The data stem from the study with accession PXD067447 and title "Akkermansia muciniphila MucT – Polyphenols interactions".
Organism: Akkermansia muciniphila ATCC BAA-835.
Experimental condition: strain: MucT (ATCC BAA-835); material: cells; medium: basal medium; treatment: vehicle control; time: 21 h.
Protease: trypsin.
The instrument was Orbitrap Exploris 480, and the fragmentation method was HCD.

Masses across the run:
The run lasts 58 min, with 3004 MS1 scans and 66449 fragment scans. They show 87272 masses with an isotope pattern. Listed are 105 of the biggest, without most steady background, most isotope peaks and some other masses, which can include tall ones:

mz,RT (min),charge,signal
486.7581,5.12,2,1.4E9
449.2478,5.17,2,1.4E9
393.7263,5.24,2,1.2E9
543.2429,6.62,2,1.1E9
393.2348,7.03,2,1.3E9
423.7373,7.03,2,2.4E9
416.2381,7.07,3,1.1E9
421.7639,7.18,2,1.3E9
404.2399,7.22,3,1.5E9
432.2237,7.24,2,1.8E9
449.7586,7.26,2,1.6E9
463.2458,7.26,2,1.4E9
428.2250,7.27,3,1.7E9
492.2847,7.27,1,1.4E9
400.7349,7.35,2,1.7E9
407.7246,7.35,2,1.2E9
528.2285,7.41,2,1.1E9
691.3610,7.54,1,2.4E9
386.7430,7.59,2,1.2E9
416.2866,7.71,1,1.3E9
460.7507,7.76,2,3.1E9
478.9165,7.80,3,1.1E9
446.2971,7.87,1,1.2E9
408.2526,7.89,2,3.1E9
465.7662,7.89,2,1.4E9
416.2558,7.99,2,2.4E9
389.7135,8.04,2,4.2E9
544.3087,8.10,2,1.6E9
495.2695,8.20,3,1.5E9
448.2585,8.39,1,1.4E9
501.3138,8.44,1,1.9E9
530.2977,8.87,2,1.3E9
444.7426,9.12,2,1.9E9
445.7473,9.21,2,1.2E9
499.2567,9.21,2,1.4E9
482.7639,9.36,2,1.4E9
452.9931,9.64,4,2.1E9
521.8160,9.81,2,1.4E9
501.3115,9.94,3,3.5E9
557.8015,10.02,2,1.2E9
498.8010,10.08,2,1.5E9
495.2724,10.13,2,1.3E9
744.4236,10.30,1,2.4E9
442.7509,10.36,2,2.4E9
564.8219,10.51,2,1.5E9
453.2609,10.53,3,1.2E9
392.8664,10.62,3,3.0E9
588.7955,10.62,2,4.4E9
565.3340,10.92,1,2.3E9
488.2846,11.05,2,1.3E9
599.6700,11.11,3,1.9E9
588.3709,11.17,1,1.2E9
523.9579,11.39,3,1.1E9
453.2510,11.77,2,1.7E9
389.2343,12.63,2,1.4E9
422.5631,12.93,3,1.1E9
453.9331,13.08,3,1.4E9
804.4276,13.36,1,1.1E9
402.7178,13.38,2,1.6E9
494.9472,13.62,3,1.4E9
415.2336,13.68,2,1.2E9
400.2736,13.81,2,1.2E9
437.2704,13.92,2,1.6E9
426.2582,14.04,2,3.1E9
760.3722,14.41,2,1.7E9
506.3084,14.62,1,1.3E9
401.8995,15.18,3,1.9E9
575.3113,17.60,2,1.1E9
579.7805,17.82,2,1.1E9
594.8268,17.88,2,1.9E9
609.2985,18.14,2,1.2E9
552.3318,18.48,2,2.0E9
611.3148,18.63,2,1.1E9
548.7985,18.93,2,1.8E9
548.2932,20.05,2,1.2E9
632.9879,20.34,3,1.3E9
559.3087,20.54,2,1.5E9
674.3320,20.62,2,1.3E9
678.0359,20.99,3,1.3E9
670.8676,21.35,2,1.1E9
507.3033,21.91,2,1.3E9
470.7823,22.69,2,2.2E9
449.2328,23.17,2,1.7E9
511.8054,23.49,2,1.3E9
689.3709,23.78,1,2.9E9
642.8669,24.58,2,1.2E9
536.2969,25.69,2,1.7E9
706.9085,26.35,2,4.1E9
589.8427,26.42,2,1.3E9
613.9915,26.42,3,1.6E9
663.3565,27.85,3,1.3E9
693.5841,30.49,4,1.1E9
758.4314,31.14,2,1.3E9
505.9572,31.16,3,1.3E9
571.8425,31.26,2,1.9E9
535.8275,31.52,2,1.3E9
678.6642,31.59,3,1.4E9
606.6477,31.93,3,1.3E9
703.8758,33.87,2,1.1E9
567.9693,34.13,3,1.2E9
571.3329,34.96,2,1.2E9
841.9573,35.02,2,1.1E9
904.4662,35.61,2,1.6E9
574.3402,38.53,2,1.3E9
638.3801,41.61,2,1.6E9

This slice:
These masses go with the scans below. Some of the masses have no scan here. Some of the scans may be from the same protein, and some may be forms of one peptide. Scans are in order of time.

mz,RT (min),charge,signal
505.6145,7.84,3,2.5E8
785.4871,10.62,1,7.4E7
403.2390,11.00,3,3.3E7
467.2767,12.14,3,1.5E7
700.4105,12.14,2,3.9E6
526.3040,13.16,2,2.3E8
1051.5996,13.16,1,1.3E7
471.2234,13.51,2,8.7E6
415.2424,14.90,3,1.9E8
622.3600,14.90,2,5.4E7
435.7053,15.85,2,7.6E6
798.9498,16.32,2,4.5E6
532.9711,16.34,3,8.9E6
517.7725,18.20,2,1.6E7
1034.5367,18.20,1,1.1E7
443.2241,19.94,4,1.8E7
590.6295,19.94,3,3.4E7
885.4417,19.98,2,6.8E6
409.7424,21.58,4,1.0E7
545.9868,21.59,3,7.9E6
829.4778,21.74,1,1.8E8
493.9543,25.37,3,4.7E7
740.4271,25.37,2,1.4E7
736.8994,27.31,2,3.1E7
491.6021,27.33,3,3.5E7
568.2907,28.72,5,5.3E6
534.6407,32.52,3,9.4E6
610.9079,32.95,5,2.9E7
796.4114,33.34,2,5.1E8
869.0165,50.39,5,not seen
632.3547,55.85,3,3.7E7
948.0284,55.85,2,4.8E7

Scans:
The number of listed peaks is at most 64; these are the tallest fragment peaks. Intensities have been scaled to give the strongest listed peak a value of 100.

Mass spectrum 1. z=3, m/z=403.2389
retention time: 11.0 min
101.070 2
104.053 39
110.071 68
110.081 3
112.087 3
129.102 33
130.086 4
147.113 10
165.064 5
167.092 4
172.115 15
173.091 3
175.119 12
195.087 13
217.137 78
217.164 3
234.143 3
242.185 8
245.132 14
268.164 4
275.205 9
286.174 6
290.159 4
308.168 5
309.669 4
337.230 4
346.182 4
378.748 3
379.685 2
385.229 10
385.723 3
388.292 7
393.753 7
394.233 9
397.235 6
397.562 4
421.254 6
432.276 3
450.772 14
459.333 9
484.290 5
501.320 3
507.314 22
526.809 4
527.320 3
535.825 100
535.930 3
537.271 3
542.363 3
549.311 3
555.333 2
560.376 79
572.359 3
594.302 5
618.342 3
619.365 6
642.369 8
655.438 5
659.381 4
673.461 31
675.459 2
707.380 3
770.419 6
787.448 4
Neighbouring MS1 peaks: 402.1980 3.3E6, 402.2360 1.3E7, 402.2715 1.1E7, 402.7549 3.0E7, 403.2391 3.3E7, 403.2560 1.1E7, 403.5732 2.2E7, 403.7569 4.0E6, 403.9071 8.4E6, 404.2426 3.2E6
Assigned peaks: 175.119 (y1) | 501.320 (y4) | 572.359 (y5) | 787.448 (y7) | 394.233 (y7^2) | 450.772 (y8^2) | 507.314 (y9^2) | 535.825 (y10^2) | 195.087 (b2) | 308.168 (b3) | 421.254 (b4) | 549.311 (b5) | 707.380 (b7) | 385.229 (y3-NH3) | 484.290 (y4-NH3) | 555.333 (y5-NH3) | 642.369 (y6-NH3) | 770.419 (y7-NH3) | 385.723 (y7-NH3^2) | 290.159 (b3-H2O) | 618.342 (b6-H2O) | 309.669 (b6-H2O^2) | 167.092 (a2) | 397.235 (p-H2O^3) | 397.562 (p-NH3^3) | 101.070 (Imm-Q) | 110.071 (Imm-H) | 112.087 (Imm-R-NH3)
Shortlist: {"HGLIQSAVARR": "secure, 99%"}
From: Ribosome-binding factor A (rbfA, B2UQQ2)

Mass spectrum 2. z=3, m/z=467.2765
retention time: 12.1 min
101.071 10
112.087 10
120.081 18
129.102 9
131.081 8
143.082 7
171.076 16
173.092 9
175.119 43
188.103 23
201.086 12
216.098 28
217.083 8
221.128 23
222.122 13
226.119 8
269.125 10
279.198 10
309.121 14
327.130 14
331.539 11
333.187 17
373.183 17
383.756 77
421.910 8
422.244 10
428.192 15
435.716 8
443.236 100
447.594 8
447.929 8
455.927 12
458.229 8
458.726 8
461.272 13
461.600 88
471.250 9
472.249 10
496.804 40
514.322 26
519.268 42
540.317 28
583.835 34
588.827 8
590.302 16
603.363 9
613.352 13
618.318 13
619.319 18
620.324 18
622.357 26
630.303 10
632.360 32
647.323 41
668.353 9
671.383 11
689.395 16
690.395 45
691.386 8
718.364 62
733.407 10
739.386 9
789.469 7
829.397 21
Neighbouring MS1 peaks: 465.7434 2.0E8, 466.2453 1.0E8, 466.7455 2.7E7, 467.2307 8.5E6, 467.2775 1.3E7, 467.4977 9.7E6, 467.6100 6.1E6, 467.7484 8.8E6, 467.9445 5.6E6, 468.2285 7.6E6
Assigned peaks: 175.119 (y1) | 279.198 (y4^2) | 514.322 (y8^2) | 622.357 (y10^2) | 373.183 (b3) | 613.352 (b10^2) | 461.272 (p-H2O^3) | 461.600 (p-NH3^3) | 112.087 (Imm-R-NH3)
Shortlist: {"RTDKVNELLRR": "probable, 90%"}
From: Ribosome-binding factor A (rbfA, B2UQQ2)

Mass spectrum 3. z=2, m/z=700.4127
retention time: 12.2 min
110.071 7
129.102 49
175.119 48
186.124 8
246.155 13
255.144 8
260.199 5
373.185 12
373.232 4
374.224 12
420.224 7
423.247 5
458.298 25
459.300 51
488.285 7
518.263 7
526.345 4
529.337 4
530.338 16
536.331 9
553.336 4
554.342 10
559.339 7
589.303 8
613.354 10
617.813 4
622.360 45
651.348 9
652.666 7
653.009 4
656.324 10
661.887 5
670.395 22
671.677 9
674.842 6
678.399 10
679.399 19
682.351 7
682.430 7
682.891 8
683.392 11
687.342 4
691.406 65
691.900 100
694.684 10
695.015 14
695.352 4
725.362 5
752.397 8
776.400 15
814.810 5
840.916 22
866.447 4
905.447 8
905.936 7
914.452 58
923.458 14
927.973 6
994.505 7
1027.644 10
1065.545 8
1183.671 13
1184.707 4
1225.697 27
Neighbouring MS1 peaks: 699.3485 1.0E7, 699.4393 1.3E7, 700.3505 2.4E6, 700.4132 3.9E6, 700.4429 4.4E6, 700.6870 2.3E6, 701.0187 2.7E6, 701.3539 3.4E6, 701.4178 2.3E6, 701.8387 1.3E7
Same neutral mass as scan 2, in a different charge state and at about the same time. Shared peaks include that scan's b3, b10^2, y1 and y10^2.
Assigned peaks: 175.119 (y1) | 1027.644 (y8) | 622.360 (y10^2) | 373.185 (b3) | 1225.697 (b10) | 613.354 (b10^2) | 691.406 (p-H2O^2) | 691.900 (p-NH3^2)
Shortlist: {"RTDKVNELLRR": "probable, 90%"}
From: Ribosome-binding factor A (rbfA, B2UQQ2)

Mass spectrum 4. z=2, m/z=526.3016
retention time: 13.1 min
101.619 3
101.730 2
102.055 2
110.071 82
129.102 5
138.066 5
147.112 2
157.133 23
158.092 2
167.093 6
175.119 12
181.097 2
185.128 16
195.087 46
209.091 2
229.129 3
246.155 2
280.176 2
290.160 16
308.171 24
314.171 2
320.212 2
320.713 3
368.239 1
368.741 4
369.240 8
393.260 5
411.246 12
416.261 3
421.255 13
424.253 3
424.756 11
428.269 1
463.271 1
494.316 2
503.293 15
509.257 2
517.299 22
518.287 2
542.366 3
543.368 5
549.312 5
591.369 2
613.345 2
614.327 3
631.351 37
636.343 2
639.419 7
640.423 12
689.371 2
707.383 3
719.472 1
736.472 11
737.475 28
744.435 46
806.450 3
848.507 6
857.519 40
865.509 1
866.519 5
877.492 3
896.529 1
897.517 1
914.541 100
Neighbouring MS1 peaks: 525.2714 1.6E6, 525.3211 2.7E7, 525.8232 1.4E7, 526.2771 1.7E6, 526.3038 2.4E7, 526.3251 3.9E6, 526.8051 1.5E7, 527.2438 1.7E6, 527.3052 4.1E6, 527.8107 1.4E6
Relative to scan 1, the neutral mass is about 156.11 Da lighter. The peaks in common include that scan's b2, b3, b4, b5, b7 and y1. Moved by the same mass: scan 1's y5 to 416.261 (y4 here), y7 to 631.351 (y6 here).
Assigned peaks: 175.119 (y1) | 246.155 (y2) | 416.261 (y4) | 503.293 (y5) | 631.351 (y6) | 744.435 (y7) | 857.519 (y8) | 914.541 (y9) | 195.087 (b2) | 308.171 (b3) | 421.255 (b4) | 549.312 (b5) | 636.343 (b6) | 707.383 (b7) | 806.450 (b8) | 877.492 (b9) | 158.092 (y1-NH3) | 229.129 (y2-NH3) | 613.345 (y6-H2O) | 614.327 (y6-NH3) | 896.529 (y9-H2O) | 897.517 (y9-NH3) | 290.160 (b3-H2O) | 689.371 (b7-H2O) | 167.093 (a2) | 280.176 (a3) | 393.260 (a4) | 517.299 (p-H2O^2) | 110.071 (Imm-H)
Shortlist: {"HGLIQSAVAR": "probable, 90%"}
From: Ribosome-binding factor A (rbfA, B2UQQ2)
Probably co-isolated: AIEPPPGIKK (2+), giving 147.112 (y1) | 185.128 (b2) | 314.171 (b3) | 542.366 (y5) | 639.419 (y6) | 736.472 (y7) | 865.509 (y8)

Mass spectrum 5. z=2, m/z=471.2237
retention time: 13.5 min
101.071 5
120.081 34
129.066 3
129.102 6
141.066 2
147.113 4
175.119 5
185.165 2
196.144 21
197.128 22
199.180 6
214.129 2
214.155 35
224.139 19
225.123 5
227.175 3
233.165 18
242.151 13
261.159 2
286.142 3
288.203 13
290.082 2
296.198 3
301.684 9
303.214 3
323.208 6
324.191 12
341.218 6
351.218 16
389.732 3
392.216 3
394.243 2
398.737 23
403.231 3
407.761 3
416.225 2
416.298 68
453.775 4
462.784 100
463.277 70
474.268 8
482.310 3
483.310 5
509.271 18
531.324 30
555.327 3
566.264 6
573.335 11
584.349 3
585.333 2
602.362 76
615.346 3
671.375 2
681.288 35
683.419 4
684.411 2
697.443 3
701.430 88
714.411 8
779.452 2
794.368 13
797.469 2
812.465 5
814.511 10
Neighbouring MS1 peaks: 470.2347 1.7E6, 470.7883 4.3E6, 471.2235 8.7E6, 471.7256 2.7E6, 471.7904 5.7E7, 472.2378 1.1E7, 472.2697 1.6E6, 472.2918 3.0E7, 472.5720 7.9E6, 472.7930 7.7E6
Assigned peaks: 147.113 (y1) | 392.216 (y4) | 566.264 (y5) | 681.288 (y6) | 794.368 (y7) | 261.159 (b2) | 129.102 (y1-H2O) | 233.165 (a2) | 120.081 (Imm-F)
Shortlist: {"FLDC[Propionamide]SSAK": "uncertain, 40%"}
From: L-aspartate oxidase (Amuc_1079, B2UR20), if the peptide is right

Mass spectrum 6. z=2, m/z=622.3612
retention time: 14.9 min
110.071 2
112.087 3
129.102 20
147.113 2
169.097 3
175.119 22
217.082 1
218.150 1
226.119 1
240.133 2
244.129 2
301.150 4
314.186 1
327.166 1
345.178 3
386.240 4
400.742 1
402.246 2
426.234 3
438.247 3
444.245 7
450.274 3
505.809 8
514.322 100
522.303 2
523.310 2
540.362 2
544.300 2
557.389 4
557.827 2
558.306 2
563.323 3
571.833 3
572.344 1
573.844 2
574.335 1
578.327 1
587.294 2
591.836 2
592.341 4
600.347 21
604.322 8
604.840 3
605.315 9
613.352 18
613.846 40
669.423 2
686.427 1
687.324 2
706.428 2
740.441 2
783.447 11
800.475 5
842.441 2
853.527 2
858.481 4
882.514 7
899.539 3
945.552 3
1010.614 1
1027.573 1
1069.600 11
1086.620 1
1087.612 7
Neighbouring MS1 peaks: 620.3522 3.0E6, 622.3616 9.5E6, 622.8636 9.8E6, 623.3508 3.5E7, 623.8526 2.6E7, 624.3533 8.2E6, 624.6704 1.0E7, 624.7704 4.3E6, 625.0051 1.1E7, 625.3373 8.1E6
Compared with scan 2, this peptide measures about 156.10 Da lighter. Recurring here: scan 2's y1 and y8^2. Moved by the same mass: that scan's b3 to 217.082 (b2 here).
Assigned peaks: 175.119 (y1) | 557.389 (y4) | 686.427 (y5) | 800.475 (y6) | 400.742 (y6^2) | 899.539 (y7) | 450.274 (y7^2) | 514.322 (y8^2) | 571.833 (y9^2) | 217.082 (b2) | 345.178 (b3) | 444.245 (b4) | 687.324 (b6) | 1069.600 (b9) | 540.362 (y4-NH3) | 783.447 (y6-NH3) | 882.514 (y7-NH3) | 1010.614 (y8-NH3) | 505.809 (y8-NH3^2) | 563.323 (y9-NH3^2) | 327.166 (b3-H2O) | 426.234 (b4-H2O) | 613.352 (p-H2O^2) | 613.846 (p-NH3^2) | 244.129 (DK internal) | 112.087 (Imm-R-NH3)
Shortlist: {"TDKVNELLRR": "secure, 99%"}
From: Ribosome-binding factor A (rbfA, B2UQQ2)

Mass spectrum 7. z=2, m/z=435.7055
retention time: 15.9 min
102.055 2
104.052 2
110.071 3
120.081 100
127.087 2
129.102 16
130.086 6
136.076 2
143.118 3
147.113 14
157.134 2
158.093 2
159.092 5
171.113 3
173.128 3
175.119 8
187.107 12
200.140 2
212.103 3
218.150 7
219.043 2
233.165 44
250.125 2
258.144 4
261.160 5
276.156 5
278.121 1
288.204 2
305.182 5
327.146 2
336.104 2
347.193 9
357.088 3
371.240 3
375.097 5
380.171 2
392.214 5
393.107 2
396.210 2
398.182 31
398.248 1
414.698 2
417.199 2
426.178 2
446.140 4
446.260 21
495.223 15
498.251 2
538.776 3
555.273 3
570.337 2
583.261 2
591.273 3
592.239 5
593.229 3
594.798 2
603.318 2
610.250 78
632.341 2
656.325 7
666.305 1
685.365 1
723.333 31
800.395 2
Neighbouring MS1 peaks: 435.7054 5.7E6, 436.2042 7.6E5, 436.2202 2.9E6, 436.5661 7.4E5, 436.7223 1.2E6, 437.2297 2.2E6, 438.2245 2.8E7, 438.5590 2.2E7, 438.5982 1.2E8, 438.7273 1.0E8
Assigned peaks: 147.113 (y1) | 218.150 (y2) | 305.182 (y3) | 392.214 (y4) | 495.223 (y5) | 610.250 (y6) | 723.333 (y7) | 261.160 (b2) | 129.102 (y1-H2O) | 130.086 (y1-NH3) | 200.140 (y2-H2O) | 592.239 (y6-H2O) | 593.229 (y6-NH3) | 233.165 (a2) | 219.043 (DC internal) | 393.107 (DCSS internal) | 120.081 (Imm-F)
Shortlist: {"FLDCSSAK": "secure, 99%"}
From: L-aspartate oxidase (Amuc_1079, B2UR20)

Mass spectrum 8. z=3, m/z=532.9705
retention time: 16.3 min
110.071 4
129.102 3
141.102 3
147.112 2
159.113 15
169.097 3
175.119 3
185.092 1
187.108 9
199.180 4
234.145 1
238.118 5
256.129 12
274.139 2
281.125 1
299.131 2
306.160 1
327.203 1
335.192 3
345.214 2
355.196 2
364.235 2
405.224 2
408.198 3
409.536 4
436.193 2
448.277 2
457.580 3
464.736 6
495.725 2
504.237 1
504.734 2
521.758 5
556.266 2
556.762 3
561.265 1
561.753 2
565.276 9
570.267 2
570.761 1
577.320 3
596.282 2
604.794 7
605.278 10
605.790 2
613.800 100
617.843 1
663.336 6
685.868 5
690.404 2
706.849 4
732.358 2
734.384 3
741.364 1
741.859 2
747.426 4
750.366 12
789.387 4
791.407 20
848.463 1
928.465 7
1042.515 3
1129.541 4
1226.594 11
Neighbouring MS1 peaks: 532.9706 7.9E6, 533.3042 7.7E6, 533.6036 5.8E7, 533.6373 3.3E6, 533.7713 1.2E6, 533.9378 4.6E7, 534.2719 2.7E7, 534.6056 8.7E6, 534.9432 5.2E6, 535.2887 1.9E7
Assigned peaks: 147.112 (y1) | 234.145 (y2) | 335.192 (y3) | 448.277 (y4) | 577.320 (y5) | 690.404 (y6) | 747.426 (y7) | 685.868 (y13^2) | 457.580 (y13^3) | 364.235 (b3) | 129.102 (y1-H2O) | 199.180 (a2) | 110.071 (Imm-H)
Shortlist: {"ILHAKDATGLEITSK": "probable, 90%"}
From: L-aspartate oxidase (Amuc_1079, B2UR20)
Probably co-isolated: VSSVPSNHGESIVMR (3+), giving 175.119 (y1) | 187.108 (b2) | 274.139 (b3) | 306.160 (y2) | 734.384 (y6) | 791.407 (y7) | 928.465 (y8) | 1042.515 (y9) | 1129.541 (y10) | 1226.594 (y11)

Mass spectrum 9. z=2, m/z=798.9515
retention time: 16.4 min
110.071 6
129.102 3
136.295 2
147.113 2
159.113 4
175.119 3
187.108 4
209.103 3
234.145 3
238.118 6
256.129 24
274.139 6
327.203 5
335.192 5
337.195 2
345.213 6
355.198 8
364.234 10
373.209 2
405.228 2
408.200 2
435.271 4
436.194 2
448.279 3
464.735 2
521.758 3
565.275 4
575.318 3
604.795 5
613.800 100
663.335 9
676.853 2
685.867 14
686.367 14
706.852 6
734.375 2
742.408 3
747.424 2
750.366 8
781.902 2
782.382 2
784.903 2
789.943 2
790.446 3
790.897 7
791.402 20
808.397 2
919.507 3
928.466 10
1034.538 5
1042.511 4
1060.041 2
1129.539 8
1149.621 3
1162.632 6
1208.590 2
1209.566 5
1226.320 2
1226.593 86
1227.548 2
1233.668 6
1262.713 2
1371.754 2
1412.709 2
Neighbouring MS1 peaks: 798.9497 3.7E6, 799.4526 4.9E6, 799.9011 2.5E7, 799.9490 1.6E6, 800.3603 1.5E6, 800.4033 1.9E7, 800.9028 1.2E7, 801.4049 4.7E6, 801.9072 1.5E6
The same neutral mass as scan 8, in a different charge state and at about the same time. Recurring here: that scan's b3, y1, y2, y3, y4, y7 and y13^2.
Assigned peaks: 147.113 (y1) | 234.145 (y2) | 335.192 (y3) | 448.279 (y4) | 747.424 (y7) | 919.507 (y9) | 1034.538 (y10) | 1162.632 (y11) | 1233.668 (y12) | 685.867 (y13^2) | 742.408 (y14^2) | 364.234 (b3) | 435.271 (b4) | 1149.621 (b11) | 575.318 (b11^2) | 1262.713 (b12) | 129.102 (y1-H2O) | 789.943 (p-H2O^2) | 110.071 (Imm-H) | 686.367 (y13^2 13C) | 790.446 (p-H2O^2 13C)
Shortlist: {"ILHAKDATGLEITSK": "secure, 99%"}
From: L-aspartate oxidase (Amuc_1079, B2UR20)
Probably co-isolated: VSSVPSNHGESIVMR (2+), giving 175.119 (y1) | 187.108 (b2) | 274.139 (b3) | 373.209 (b4) | 405.228 (y3) | 791.402 (y7) | 808.397 (b8) | 928.466 (y8) | 1042.511 (y9) | 1129.539 (y10) | 1226.593 (y11)

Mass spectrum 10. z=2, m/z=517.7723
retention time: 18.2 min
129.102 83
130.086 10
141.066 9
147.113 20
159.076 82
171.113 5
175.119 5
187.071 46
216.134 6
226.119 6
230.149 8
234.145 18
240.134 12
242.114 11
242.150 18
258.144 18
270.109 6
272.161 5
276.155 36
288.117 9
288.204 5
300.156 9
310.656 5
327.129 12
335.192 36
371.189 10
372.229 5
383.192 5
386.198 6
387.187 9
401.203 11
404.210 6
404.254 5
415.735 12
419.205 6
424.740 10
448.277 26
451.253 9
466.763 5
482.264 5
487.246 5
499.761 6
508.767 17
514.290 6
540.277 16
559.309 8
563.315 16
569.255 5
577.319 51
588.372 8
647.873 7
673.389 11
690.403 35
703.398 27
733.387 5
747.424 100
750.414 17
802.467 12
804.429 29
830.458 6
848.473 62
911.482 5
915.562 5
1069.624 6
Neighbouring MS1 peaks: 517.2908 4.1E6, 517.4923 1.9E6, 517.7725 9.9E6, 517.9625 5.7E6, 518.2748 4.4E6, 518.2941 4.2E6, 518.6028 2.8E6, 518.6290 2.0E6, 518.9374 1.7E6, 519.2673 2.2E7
Against scan 9, this peptide measures about 562.36 Da lighter. Recurring here: scan 9's y1, y2, y3, y4 and y7.
Assigned peaks: 147.113 (y1) | 234.145 (y2) | 335.192 (y3) | 448.277 (y4) | 577.319 (y5) | 690.403 (y6) | 747.424 (y7) | 848.473 (y8) | 424.740 (y8^2) | 187.071 (b2) | 288.117 (b3) | 129.102 (y1-H2O) | 130.086 (y1-NH3) | 216.134 (y2-H2O) | 559.309 (y5-H2O) | 830.458 (y8-H2O) | 415.735 (y8-H2O^2) | 451.253 (y9-H2O^2) | 270.109 (b3-H2O) | 327.129 (b4-H2O) | 569.255 (b6-H2O) | 159.076 (a2) | 508.767 (p-H2O^2) | 171.113 (GL internal) | 272.161 (TGL internal) | 300.156 (GLE internal) | 401.203 (TGLE internal)
Shortlist: {"DATGLEITSK": "secure, 99%"}
From: L-aspartate oxidase (Amuc_1079, B2UR20)
Probably co-isolated: KEPQGPLVDAIKEK (3+), giving 258.144 (b2) | 276.155 (y2) | 540.277 (b5) | 588.372 (y5) | 703.398 (y6) | 750.414 (b7) | 802.467 (y7) | 1069.624 (y10)

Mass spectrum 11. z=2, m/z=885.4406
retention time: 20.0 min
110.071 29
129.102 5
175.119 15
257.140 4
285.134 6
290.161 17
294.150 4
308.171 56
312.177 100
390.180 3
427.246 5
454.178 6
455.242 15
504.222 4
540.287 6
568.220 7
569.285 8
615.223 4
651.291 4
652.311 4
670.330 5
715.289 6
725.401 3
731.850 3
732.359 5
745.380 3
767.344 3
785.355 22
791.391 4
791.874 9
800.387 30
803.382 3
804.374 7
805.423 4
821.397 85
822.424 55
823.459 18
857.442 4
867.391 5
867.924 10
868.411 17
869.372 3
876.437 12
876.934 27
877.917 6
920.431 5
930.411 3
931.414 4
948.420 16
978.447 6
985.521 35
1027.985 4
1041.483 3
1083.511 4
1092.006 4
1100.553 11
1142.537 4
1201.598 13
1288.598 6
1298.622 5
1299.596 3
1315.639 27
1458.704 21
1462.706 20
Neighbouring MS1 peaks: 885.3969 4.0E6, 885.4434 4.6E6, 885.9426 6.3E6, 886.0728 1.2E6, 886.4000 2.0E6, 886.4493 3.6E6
Assigned peaks: 175.119 (y1) | 312.177 (y2) | 540.287 (y4) | 725.401 (y6) | 985.521 (y8) | 1100.553 (y9) | 1201.598 (y10) | 1315.639 (y11) | 1462.706 (y12) | 731.850 (y12^2) | 800.387 (y13^2) | 308.171 (b3) | 455.242 (b4) | 569.285 (b5) | 670.330 (b6) | 785.355 (b7) | 948.420 (b8) | 1458.704 (b13) | 805.423 (y7-NH3) | 1083.511 (y9-NH3) | 1298.622 (y11-NH3) | 791.874 (y13-NH3^2) | 290.161 (b3-H2O) | 767.344 (b7-H2O) | 930.411 (b8-H2O) | 427.246 (a4) | 920.431 (a8) | 876.437 (p-H2O^2) | 876.934 (p-NH3^2) | 257.140 (HF-CO internal) | 285.134 (HF internal) | 110.071 (Imm-H)
Shortlist: {"GLHFNTDYPGKLDHR": "secure, 99%"}
From: L-aspartate oxidase (Amuc_1079, B2UR20)

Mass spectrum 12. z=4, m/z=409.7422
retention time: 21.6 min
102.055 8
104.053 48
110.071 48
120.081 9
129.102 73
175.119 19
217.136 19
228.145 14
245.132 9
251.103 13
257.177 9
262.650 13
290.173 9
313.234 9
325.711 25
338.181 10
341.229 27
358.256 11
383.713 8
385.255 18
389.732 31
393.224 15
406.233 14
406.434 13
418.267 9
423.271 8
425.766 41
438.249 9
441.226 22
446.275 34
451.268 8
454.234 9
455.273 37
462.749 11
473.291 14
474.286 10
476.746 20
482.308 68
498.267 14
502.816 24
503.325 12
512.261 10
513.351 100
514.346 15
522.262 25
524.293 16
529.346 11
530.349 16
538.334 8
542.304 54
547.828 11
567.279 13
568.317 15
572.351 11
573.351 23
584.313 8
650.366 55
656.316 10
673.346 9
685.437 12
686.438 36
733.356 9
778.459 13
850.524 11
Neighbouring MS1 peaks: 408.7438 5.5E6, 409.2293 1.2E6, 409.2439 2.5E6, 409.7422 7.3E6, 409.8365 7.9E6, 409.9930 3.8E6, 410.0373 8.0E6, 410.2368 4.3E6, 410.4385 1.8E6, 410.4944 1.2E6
Assigned peaks: 513.351 (y4) | 257.177 (y4^2) | 325.711 (y5^2) | 850.524 (y7) | 425.766 (y7^2) | 482.308 (y8^2) | 547.828 (y9^2) | 228.145 (b2) | 341.229 (b3) | 455.273 (b4) | 542.304 (b5) | 673.346 (b6) | 129.102 (y1-H2O) | 438.249 (b4-NH3) | 524.293 (b5-H2O) | 262.650 (b5-H2O^2) | 656.316 (b6-NH3) | 313.234 (a3) | 217.136 (ML-CO internal) | 245.132 (ML internal) | 338.181 (SLH internal) | 451.268 (LSLH internal) | 104.053 (Imm-M) | 110.071 (Imm-H)
Shortlist: {"RALNSMLSLHPLRK": "secure, 99%"}
From: L-aspartate oxidase (Amuc_1079, B2UR20)

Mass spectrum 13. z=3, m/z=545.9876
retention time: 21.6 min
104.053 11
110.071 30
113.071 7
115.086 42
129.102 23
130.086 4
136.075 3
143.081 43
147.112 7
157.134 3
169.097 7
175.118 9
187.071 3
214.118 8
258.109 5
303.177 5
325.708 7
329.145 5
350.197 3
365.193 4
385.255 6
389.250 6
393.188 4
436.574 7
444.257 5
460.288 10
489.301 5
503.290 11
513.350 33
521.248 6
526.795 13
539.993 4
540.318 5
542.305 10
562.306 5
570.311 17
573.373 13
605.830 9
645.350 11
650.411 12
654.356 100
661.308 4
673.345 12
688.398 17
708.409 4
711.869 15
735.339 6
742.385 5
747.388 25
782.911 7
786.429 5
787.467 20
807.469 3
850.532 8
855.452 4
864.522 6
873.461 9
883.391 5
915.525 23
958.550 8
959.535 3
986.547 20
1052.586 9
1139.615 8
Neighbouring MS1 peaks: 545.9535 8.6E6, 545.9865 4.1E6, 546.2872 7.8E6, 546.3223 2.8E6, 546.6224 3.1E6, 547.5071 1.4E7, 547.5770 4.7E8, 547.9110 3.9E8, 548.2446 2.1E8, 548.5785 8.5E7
Same neutral mass as scan 12, in a different charge state and at about the same time. Shared peaks include that scan's b5, b6, y4, y5^2 and y7.
Assigned peaks: 147.112 (y1) | 513.350 (y4) | 650.411 (y5) | 325.708 (y5^2) | 850.532 (y7) | 542.305 (b5) | 673.345 (b6) | 786.429 (b7) | 873.461 (b8) | 986.547 (b9) | 562.306 (b10^2) | 129.102 (y1-H2O) | 130.086 (y1-NH3) | 855.452 (b8-H2O) | 645.350 (a6) | 958.550 (a9) | 104.053 (Imm-M) | 110.071 (Imm-H)
Shortlist: {"RALNSMLSLHPLRK": "secure, 99%"}
From: L-aspartate oxidase (Amuc_1079, B2UR20)
Probably co-isolated: AAADPASHQVDIALTR (3+), giving 143.081 (b2) | 175.118 (y1) | 214.118 (b3) | 329.145 (b4) | 389.250 (y3) | 460.288 (y4) | 573.373 (y5) | 688.398 (y6) | 787.467 (y7) | 915.525 (y8) | 1052.586 (y9) | 1139.615 (y10)

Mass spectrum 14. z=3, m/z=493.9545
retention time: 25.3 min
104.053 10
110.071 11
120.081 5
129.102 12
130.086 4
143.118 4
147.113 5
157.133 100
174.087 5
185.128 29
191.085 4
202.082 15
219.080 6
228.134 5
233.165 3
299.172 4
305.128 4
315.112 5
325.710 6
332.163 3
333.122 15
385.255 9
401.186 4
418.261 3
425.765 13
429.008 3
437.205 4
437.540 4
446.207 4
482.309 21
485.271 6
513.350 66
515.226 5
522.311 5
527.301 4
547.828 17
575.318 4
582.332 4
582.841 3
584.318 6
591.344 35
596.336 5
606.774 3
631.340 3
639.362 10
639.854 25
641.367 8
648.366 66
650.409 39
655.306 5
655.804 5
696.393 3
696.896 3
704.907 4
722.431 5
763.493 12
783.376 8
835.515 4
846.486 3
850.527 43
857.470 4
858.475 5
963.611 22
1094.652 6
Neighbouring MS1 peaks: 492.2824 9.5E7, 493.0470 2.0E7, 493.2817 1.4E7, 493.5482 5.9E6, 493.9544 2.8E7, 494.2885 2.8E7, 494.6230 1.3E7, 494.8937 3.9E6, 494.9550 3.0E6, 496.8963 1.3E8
Relative to scan 12, the neutral mass is about 156.10 Da lighter. Recurring here: that scan's y4, y5^2, y7, y7^2, y8^2 and y9^2. Moved by the same mass: that scan's b3 to 185.128 (b2 here), b4 to 299.172 (b3 here).
Assigned peaks: 147.113 (y1) | 513.350 (y4) | 650.409 (y5) | 325.710 (y5^2) | 763.493 (y6) | 850.527 (y7) | 425.765 (y7^2) | 963.611 (y8) | 482.309 (y8^2) | 1094.652 (y9) | 547.828 (y9^2) | 591.344 (y10^2) | 648.366 (y11^2) | 704.907 (y12^2) | 185.128 (b2) | 299.172 (b3) | 129.102 (y1-H2O) | 130.086 (y1-NH3) | 639.362 (y11-H2O^2) | 639.854 (y11-NH3^2) | 696.393 (y12-NH3^2) | 157.133 (a2) | 174.087 (NS-CO internal) | 191.085 (SM-CO internal) | 202.082 (NS internal) | 219.080 (SM internal) | 228.134 (LN internal) | 315.112 (NSM-H2O internal) | 332.163 (SML internal) | 333.122 (NSM internal) | 446.207 (LNSM internal) | 104.053 (Imm-M) | 110.071 (Imm-H) | 696.896 (y12-NH3^2 13C)
Shortlist: {"ALNSMLSLHPLRK": "secure, 99%"}
From: L-aspartate oxidase (Amuc_1079, B2UR20)

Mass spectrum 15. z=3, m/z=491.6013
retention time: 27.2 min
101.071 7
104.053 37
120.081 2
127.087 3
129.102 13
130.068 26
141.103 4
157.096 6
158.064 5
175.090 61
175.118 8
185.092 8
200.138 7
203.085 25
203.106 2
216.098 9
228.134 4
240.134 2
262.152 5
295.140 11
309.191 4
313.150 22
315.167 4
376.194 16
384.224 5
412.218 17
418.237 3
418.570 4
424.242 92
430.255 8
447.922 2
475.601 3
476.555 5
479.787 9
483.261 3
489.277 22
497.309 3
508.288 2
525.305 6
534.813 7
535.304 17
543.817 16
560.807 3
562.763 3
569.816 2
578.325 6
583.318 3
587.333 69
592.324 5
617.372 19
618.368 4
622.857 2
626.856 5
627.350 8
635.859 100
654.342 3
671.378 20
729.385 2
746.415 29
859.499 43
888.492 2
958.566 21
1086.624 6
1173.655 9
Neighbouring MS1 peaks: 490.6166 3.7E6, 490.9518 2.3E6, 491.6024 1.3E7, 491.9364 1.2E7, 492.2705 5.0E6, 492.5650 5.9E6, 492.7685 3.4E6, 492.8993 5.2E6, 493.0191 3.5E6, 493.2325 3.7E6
Assigned peaks: 175.118 (y1) | 262.152 (y2) | 376.194 (y3) | 489.277 (y4) | 617.372 (y5) | 309.191 (y5^2) | 746.415 (y6) | 859.499 (y7) | 430.255 (y7^2) | 958.566 (y8) | 479.787 (y8^2) | 1086.624 (y9) | 543.817 (y9^2) | 1173.655 (y10) | 587.333 (y10^2) | 635.859 (y11^2) | 424.242 (y11^3) | 671.378 (y12^2) | 447.922 (y12^3) | 203.085 (b2) | 729.385 (y6-NH3) | 534.813 (y9-H2O^2) | 535.304 (y9-NH3^2) | 578.325 (y10-H2O^2) | 626.856 (y11-H2O^2) | 627.350 (y11-NH3^2) | 175.090 (a2) | 157.096 (PS-CO internal) | 185.092 (PS internal) | 200.138 (QV-CO internal) | 216.098 (SQ internal) | 228.134 (QV internal) | 295.140 (PSQ-H2O internal) | 313.150 (PSQ internal) | 315.167 (SQV internal) | 412.218 (PSQV internal) | 525.305 (PSQVL internal) | 654.342 (PSQVLE internal) | 101.071 (Imm-Q) | 104.053 (Imm-M)
Shortlist: {"MAPSQVLEKLNSR": "secure, 99%"}
From: Ribosome-binding factor A (rbfA, B2UQQ2)

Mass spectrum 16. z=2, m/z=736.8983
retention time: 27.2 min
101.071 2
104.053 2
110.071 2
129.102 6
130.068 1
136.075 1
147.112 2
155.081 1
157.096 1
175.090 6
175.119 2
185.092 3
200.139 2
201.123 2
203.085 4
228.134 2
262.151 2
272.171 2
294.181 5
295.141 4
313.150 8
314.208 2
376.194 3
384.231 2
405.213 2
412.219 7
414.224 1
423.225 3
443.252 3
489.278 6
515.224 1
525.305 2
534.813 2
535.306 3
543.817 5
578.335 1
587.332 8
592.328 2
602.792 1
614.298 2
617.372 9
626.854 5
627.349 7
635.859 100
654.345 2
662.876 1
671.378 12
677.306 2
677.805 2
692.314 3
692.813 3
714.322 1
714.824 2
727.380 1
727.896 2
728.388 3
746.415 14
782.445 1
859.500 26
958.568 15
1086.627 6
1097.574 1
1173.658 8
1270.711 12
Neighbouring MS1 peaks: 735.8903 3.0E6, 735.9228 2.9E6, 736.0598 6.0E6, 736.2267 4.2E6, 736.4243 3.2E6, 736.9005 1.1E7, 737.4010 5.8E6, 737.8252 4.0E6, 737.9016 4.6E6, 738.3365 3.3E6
The same neutral mass as scan 15, at another charge and at about the same time. The peaks in common include that scan's y7, y8, y9, y9^2, y10, y10^2, y11^2 and y12^2.
Assigned peaks: 175.119 (y1) | 262.151 (y2) | 376.194 (y3) | 489.278 (y4) | 617.372 (y5) | 746.415 (y6) | 859.500 (y7) | 958.568 (y8) | 1086.627 (y9) | 543.817 (y9^2) | 1173.658 (y10) | 587.332 (y10^2) | 1270.711 (y11) | 635.859 (y11^2) | 671.378 (y12^2) | 203.085 (b2) | 515.224 (b5) | 614.298 (b6) | 727.380 (b7) | 534.813 (y9-H2O^2) | 535.306 (y9-NH3^2) | 626.854 (y11-H2O^2) | 627.349 (y11-NH3^2) | 175.090 (a2) | 727.896 (p-H2O^2) | 728.388 (p-NH3^2) | 157.096 (PS-CO internal) | 185.092 (PS internal) | 200.139 (QV-CO internal) | 228.134 (QV internal) | 295.141 (PSQ-H2O internal) | 313.150 (PSQ internal) | 412.219 (PSQV internal) | 525.305 (PSQVL internal) | 654.345 (PSQVLE internal) | 101.071 (Imm-Q) | 104.053 (Imm-M)
Shortlist: {"MAPSQVLEKLNSR": "secure, 99%"}
From: Ribosome-binding factor A (rbfA, B2UQQ2)

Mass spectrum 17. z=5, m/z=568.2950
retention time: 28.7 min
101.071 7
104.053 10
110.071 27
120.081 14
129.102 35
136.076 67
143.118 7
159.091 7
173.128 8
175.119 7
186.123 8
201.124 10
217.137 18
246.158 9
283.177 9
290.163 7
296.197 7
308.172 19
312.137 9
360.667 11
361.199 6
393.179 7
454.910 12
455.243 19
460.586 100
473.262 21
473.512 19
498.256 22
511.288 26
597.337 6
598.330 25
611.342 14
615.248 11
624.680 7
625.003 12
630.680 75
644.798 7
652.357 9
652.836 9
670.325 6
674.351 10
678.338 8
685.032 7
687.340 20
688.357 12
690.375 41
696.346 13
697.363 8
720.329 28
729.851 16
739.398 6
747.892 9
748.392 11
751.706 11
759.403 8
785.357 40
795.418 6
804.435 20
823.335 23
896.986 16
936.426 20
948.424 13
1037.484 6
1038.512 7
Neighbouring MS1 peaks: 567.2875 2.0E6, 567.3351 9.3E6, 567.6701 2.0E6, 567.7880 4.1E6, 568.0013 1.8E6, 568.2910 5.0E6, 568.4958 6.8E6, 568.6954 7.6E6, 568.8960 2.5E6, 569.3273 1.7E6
Relative to scan 11, this peptide measures about 1067.57 Da heavier. The peaks in common include scan 11's b3, b4, b6, b7 and b8.
Assigned peaks: 361.199 (y2) | 498.256 (y3) | 611.342 (y4) | 739.398 (y5) | 690.375 (y10^2) | 460.586 (y10^3) | 747.892 (y11^2) | 804.435 (y12^2) | 896.986 (y14^2) | 598.330 (y14^3) | 630.680 (y15^3) | 685.032 (y16^3) | 308.172 (b3) | 455.243 (b4) | 670.325 (b6) | 785.357 (b7) | 393.179 (b7^2) | 948.424 (b8) | 729.851 (b13^2) | 795.418 (y12-H2O^2) | 290.163 (b3-H2O) | 143.118 (a2) | 173.128 (VT-CO internal) | 186.123 (GK internal) | 201.124 (VT internal) | 283.177 (PGK internal) | 511.288 (PGKLD internal) | 101.071 (Imm-Q) | 110.071 (Imm-H) | 120.081 (Imm-F) | 136.076 (Imm-Y) | 159.091 (Imm-W) | 748.392 (y11^2 13C)
Shortlist: {"GLHFNTDYPGKLDHRFVTQLHRW": "secure, 99%"}
From: L-aspartate oxidase (Amuc_1079, B2UR20)

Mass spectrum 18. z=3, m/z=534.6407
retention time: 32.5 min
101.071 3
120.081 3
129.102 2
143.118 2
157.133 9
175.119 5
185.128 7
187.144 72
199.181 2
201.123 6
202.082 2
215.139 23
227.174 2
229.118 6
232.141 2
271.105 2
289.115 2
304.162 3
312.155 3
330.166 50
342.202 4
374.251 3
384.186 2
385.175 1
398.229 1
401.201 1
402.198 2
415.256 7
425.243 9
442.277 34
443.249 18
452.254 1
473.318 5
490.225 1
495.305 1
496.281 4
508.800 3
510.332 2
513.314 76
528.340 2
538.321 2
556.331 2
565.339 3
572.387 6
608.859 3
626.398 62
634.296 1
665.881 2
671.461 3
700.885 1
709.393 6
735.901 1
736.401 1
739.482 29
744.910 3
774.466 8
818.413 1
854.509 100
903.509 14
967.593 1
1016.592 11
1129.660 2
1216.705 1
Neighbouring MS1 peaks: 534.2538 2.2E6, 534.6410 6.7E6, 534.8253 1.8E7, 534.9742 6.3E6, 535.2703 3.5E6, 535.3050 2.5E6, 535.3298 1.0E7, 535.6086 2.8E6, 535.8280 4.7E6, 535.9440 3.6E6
Assigned peaks: 175.119 (y1) | 374.251 (y3) | 473.318 (y4) | 572.387 (y5) | 671.461 (y6) | 774.466 (y7) | 903.509 (y8) | 452.254 (y8^2) | 1016.592 (y9) | 508.800 (y9^2) | 565.339 (y10^2) | 1216.705 (y11) | 608.859 (y11^2) | 665.881 (y12^2) | 709.393 (y13^2) | 744.910 (y14^2) | 185.128 (b2) | 443.249 (y8-H2O^2) | 556.331 (y10-H2O^2) | 700.885 (y13-NH3^2) | 735.901 (y14-H2O^2) | 736.401 (y14-NH3^2) | 157.133 (a2)
Shortlist: {"LASNSLLECVVVAKR": "secure, 99%"}
From: L-aspartate oxidase (Amuc_1079, B2UR20)
Probably co-isolated: TLDLIAPIGR (2+), giving 215.139 (b2) | 232.141 (y2) | 330.166 (b3) | 442.277 (y4) | 513.314 (y5) | 626.398 (y6) | 739.482 (y7) | 854.509 (y8) | 967.593 (y9)

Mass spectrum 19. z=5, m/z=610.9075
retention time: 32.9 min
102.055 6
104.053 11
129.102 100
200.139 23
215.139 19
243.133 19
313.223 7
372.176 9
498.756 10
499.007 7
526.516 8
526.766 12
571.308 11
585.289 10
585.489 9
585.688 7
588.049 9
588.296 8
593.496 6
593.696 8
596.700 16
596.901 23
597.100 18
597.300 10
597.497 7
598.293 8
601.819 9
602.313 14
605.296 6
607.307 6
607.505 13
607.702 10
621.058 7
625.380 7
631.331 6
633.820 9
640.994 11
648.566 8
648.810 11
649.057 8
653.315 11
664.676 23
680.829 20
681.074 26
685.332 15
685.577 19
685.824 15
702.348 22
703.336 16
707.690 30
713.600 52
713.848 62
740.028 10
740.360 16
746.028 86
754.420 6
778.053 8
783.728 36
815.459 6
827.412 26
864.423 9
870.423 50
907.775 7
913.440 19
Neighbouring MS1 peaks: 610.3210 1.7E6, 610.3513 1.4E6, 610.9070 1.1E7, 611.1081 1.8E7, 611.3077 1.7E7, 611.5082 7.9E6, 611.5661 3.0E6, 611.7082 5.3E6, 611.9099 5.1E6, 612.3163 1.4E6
Assigned peaks: 703.336 (y12^2) | 129.102 (y1-H2O) | 200.139 (y2-H2O) | 607.307 (p-H2O^5) | 607.505 (p-NH3^5) | 102.055 (Imm-E) | 607.702 (p-NH3^5 13C)
Shortlist: {"VTNLAGAFQSLTAEIEEASEVSFQFYAK": "outside chance, 35%"}
From: Tape measure protein N-terminal domain-containing protein (CXU22_12055, A0A2N8HBW5), if the peptide is right

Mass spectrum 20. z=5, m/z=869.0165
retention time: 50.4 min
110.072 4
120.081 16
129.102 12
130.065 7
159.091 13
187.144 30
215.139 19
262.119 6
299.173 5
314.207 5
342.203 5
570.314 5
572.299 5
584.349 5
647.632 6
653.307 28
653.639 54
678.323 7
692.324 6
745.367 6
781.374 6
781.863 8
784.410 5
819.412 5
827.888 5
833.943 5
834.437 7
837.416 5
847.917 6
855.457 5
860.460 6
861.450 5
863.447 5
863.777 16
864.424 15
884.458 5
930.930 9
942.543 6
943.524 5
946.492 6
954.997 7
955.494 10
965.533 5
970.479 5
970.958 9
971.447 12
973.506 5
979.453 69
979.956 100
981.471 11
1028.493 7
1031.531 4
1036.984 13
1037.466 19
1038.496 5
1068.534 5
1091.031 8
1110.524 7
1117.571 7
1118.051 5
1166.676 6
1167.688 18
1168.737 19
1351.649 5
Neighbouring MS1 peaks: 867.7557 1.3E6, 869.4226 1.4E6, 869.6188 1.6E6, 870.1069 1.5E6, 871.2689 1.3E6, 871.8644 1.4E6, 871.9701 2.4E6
Assigned peaks: 784.410 (y7) | 855.457 (y8) | 781.374 (y14^2) | 930.930 (y17^2) | 979.453 (y18^2) | 653.307 (y18^3) | 1036.984 (y19^2) | 1110.524 (y20^2) | 215.139 (b2) | 314.207 (b3) | 572.299 (b5) | 954.997 (b17^2) | 129.102 (y1-H2O) | 970.958 (y18-NH3^2) | 946.492 (b17-NH3^2) | 187.144 (a2) | 342.203 (IVE internal) | 110.072 (Imm-H) | 120.081 (Imm-F) | 159.091 (Imm-W) | 653.639 (y18^3 13C) | 955.494 (b17^2 13C) | 979.956 (y18^2 13C)
Shortlist: {"TIVEEGPDAIRELLEWGVNFDPGNQGEDYELAREGGHTK": "probable, 90%"}
From: L-aspartate oxidase (Amuc_1079, B2UR20)

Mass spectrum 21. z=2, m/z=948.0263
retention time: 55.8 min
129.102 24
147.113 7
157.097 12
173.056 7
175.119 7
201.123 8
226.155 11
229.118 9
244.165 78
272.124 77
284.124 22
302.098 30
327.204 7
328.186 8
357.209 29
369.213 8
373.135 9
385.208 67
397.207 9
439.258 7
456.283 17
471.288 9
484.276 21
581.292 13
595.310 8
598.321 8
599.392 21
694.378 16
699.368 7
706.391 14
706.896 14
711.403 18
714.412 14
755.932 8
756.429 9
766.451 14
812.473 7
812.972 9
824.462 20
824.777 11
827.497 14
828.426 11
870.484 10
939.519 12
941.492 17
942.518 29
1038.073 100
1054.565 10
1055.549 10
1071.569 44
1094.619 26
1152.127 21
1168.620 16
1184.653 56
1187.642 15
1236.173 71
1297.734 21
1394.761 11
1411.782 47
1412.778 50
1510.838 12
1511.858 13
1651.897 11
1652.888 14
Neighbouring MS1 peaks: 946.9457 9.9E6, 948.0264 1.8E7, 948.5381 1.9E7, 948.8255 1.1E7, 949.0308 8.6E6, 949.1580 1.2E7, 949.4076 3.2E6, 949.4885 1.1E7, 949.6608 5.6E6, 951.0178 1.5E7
Assigned peaks: 147.113 (y1) | 244.165 (y2) | 471.288 (y4) | 599.392 (y5) | 714.412 (y6) | 827.497 (y7) | 942.518 (y8) | 1071.569 (y9) | 1184.653 (y10) | 1297.734 (y11) | 1411.782 (y12) | 706.391 (y12^2) | 1510.838 (y13) | 755.932 (y13^2) | 812.473 (y14^2) | 157.097 (b2) | 272.124 (b3) | 385.208 (b4) | 484.276 (b5) | 598.321 (b6) | 711.403 (b7) | 1651.897 (b15) | 226.155 (y2-H2O) | 1394.761 (y12-NH3) | 581.292 (b6-NH3) | 694.378 (b7-NH3) | 129.102 (a2) | 456.283 (a5) | 939.519 (p-NH3^2) | 201.123 (DL-CO internal) | 229.118 (DL internal) | 327.204 (LVN internal) | 328.186 (VDL internal) | 706.896 (y12^2 13C) | 756.429 (y13^2 13C) | 812.972 (y14^2 13C) | 1412.778 (y12 13C) | 1652.888 (b15 13C)
Shortlist: {"GVDLVNLLEDIDKNLPK": "secure, 99%"}
From: Ribosome-binding factor A (rbfA, B2UQQ2)

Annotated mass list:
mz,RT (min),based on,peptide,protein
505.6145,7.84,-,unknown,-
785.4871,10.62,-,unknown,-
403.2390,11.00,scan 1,HGLIQSAVARR,rbfA
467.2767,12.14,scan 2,RTDKVNELLRR,rbfA
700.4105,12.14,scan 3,RTDKVNELLRR,rbfA
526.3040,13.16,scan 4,HGLIQSAVAR,rbfA
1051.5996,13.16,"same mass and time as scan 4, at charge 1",HGLIQSAVAR,rbfA
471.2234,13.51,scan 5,FLDC[Propionamide]SSAK (only a guess),"L-aspartate oxidase (B2UR20), if the peptide is right"
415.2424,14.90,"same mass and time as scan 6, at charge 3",TDKVNELLRR,rbfA
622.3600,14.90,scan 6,TDKVNELLRR,rbfA
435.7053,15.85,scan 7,FLDCSSAK,L-aspartate oxidase (B2UR20)
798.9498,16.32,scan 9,ILHAKDATGLEITSK,L-aspartate oxidase (B2UR20)
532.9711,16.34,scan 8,ILHAKDATGLEITSK,L-aspartate oxidase (B2UR20)
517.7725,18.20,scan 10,DATGLEITSK,L-aspartate oxidase (B2UR20)
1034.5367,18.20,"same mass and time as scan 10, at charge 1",DATGLEITSK,L-aspartate oxidase (B2UR20)
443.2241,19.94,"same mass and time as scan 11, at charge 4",GLHFNTDYPGKLDHR,L-aspartate oxidase (B2UR20)
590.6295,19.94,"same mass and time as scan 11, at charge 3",GLHFNTDYPGKLDHR,L-aspartate oxidase (B2UR20)
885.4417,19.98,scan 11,GLHFNTDYPGKLDHR,L-aspartate oxidase (B2UR20)
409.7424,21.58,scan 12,RALNSMLSLHPLRK,L-aspartate oxidase (B2UR20)
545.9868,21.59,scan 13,RALNSMLSLHPLRK,L-aspartate oxidase (B2UR20)
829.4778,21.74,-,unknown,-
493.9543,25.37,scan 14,ALNSMLSLHPLRK,L-aspartate oxidase (B2UR20)
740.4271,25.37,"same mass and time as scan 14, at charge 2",ALNSMLSLHPLRK,L-aspartate oxidase (B2UR20)
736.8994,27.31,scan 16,MAPSQVLEKLNSR,rbfA
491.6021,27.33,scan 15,MAPSQVLEKLNSR,rbfA
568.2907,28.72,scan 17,GLHFNTDYPGKLDHRFVTQLHRW,L-aspartate oxidase (B2UR20)
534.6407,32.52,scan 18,LASNSLLECVVVAKR,L-aspartate oxidase (B2UR20)
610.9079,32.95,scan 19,VTNLAGAFQSLTAEIEEASEVSFQFYAK (only a guess),"Tape measure protein N-terminal domain-containing protein (A0A2N8HBW5), if the peptide is right"
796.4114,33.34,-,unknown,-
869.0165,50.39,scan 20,TIVEEGPDAIRELLEWGVNFDPGNQGEDYELAREGGHTK,L-aspartate oxidase (B2UR20)
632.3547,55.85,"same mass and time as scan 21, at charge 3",GVDLVNLLEDIDKNLPK,rbfA
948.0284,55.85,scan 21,GVDLVNLLEDIDKNLPK,rbfA

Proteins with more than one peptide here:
- Scans 1, 2, 3, 4, 6, 15, 16 and 21: 6 peptides of Ribosome-binding factor A (rbfA, B2UQQ2). These scans cover residues 4-14, 55-78 and 98-114 of its 125 residues.
- Scans 7, 8, 9, 10, 11, 12, 13, 14, 17, 18 and 20: 9 peptides of L-aspartate oxidase (Amuc_1079, B2UR20). These scans cover residues 36-43, 80-118, 121-135, 384-411 and 512-534 of its 534 residues. Scan 5 may belong here too.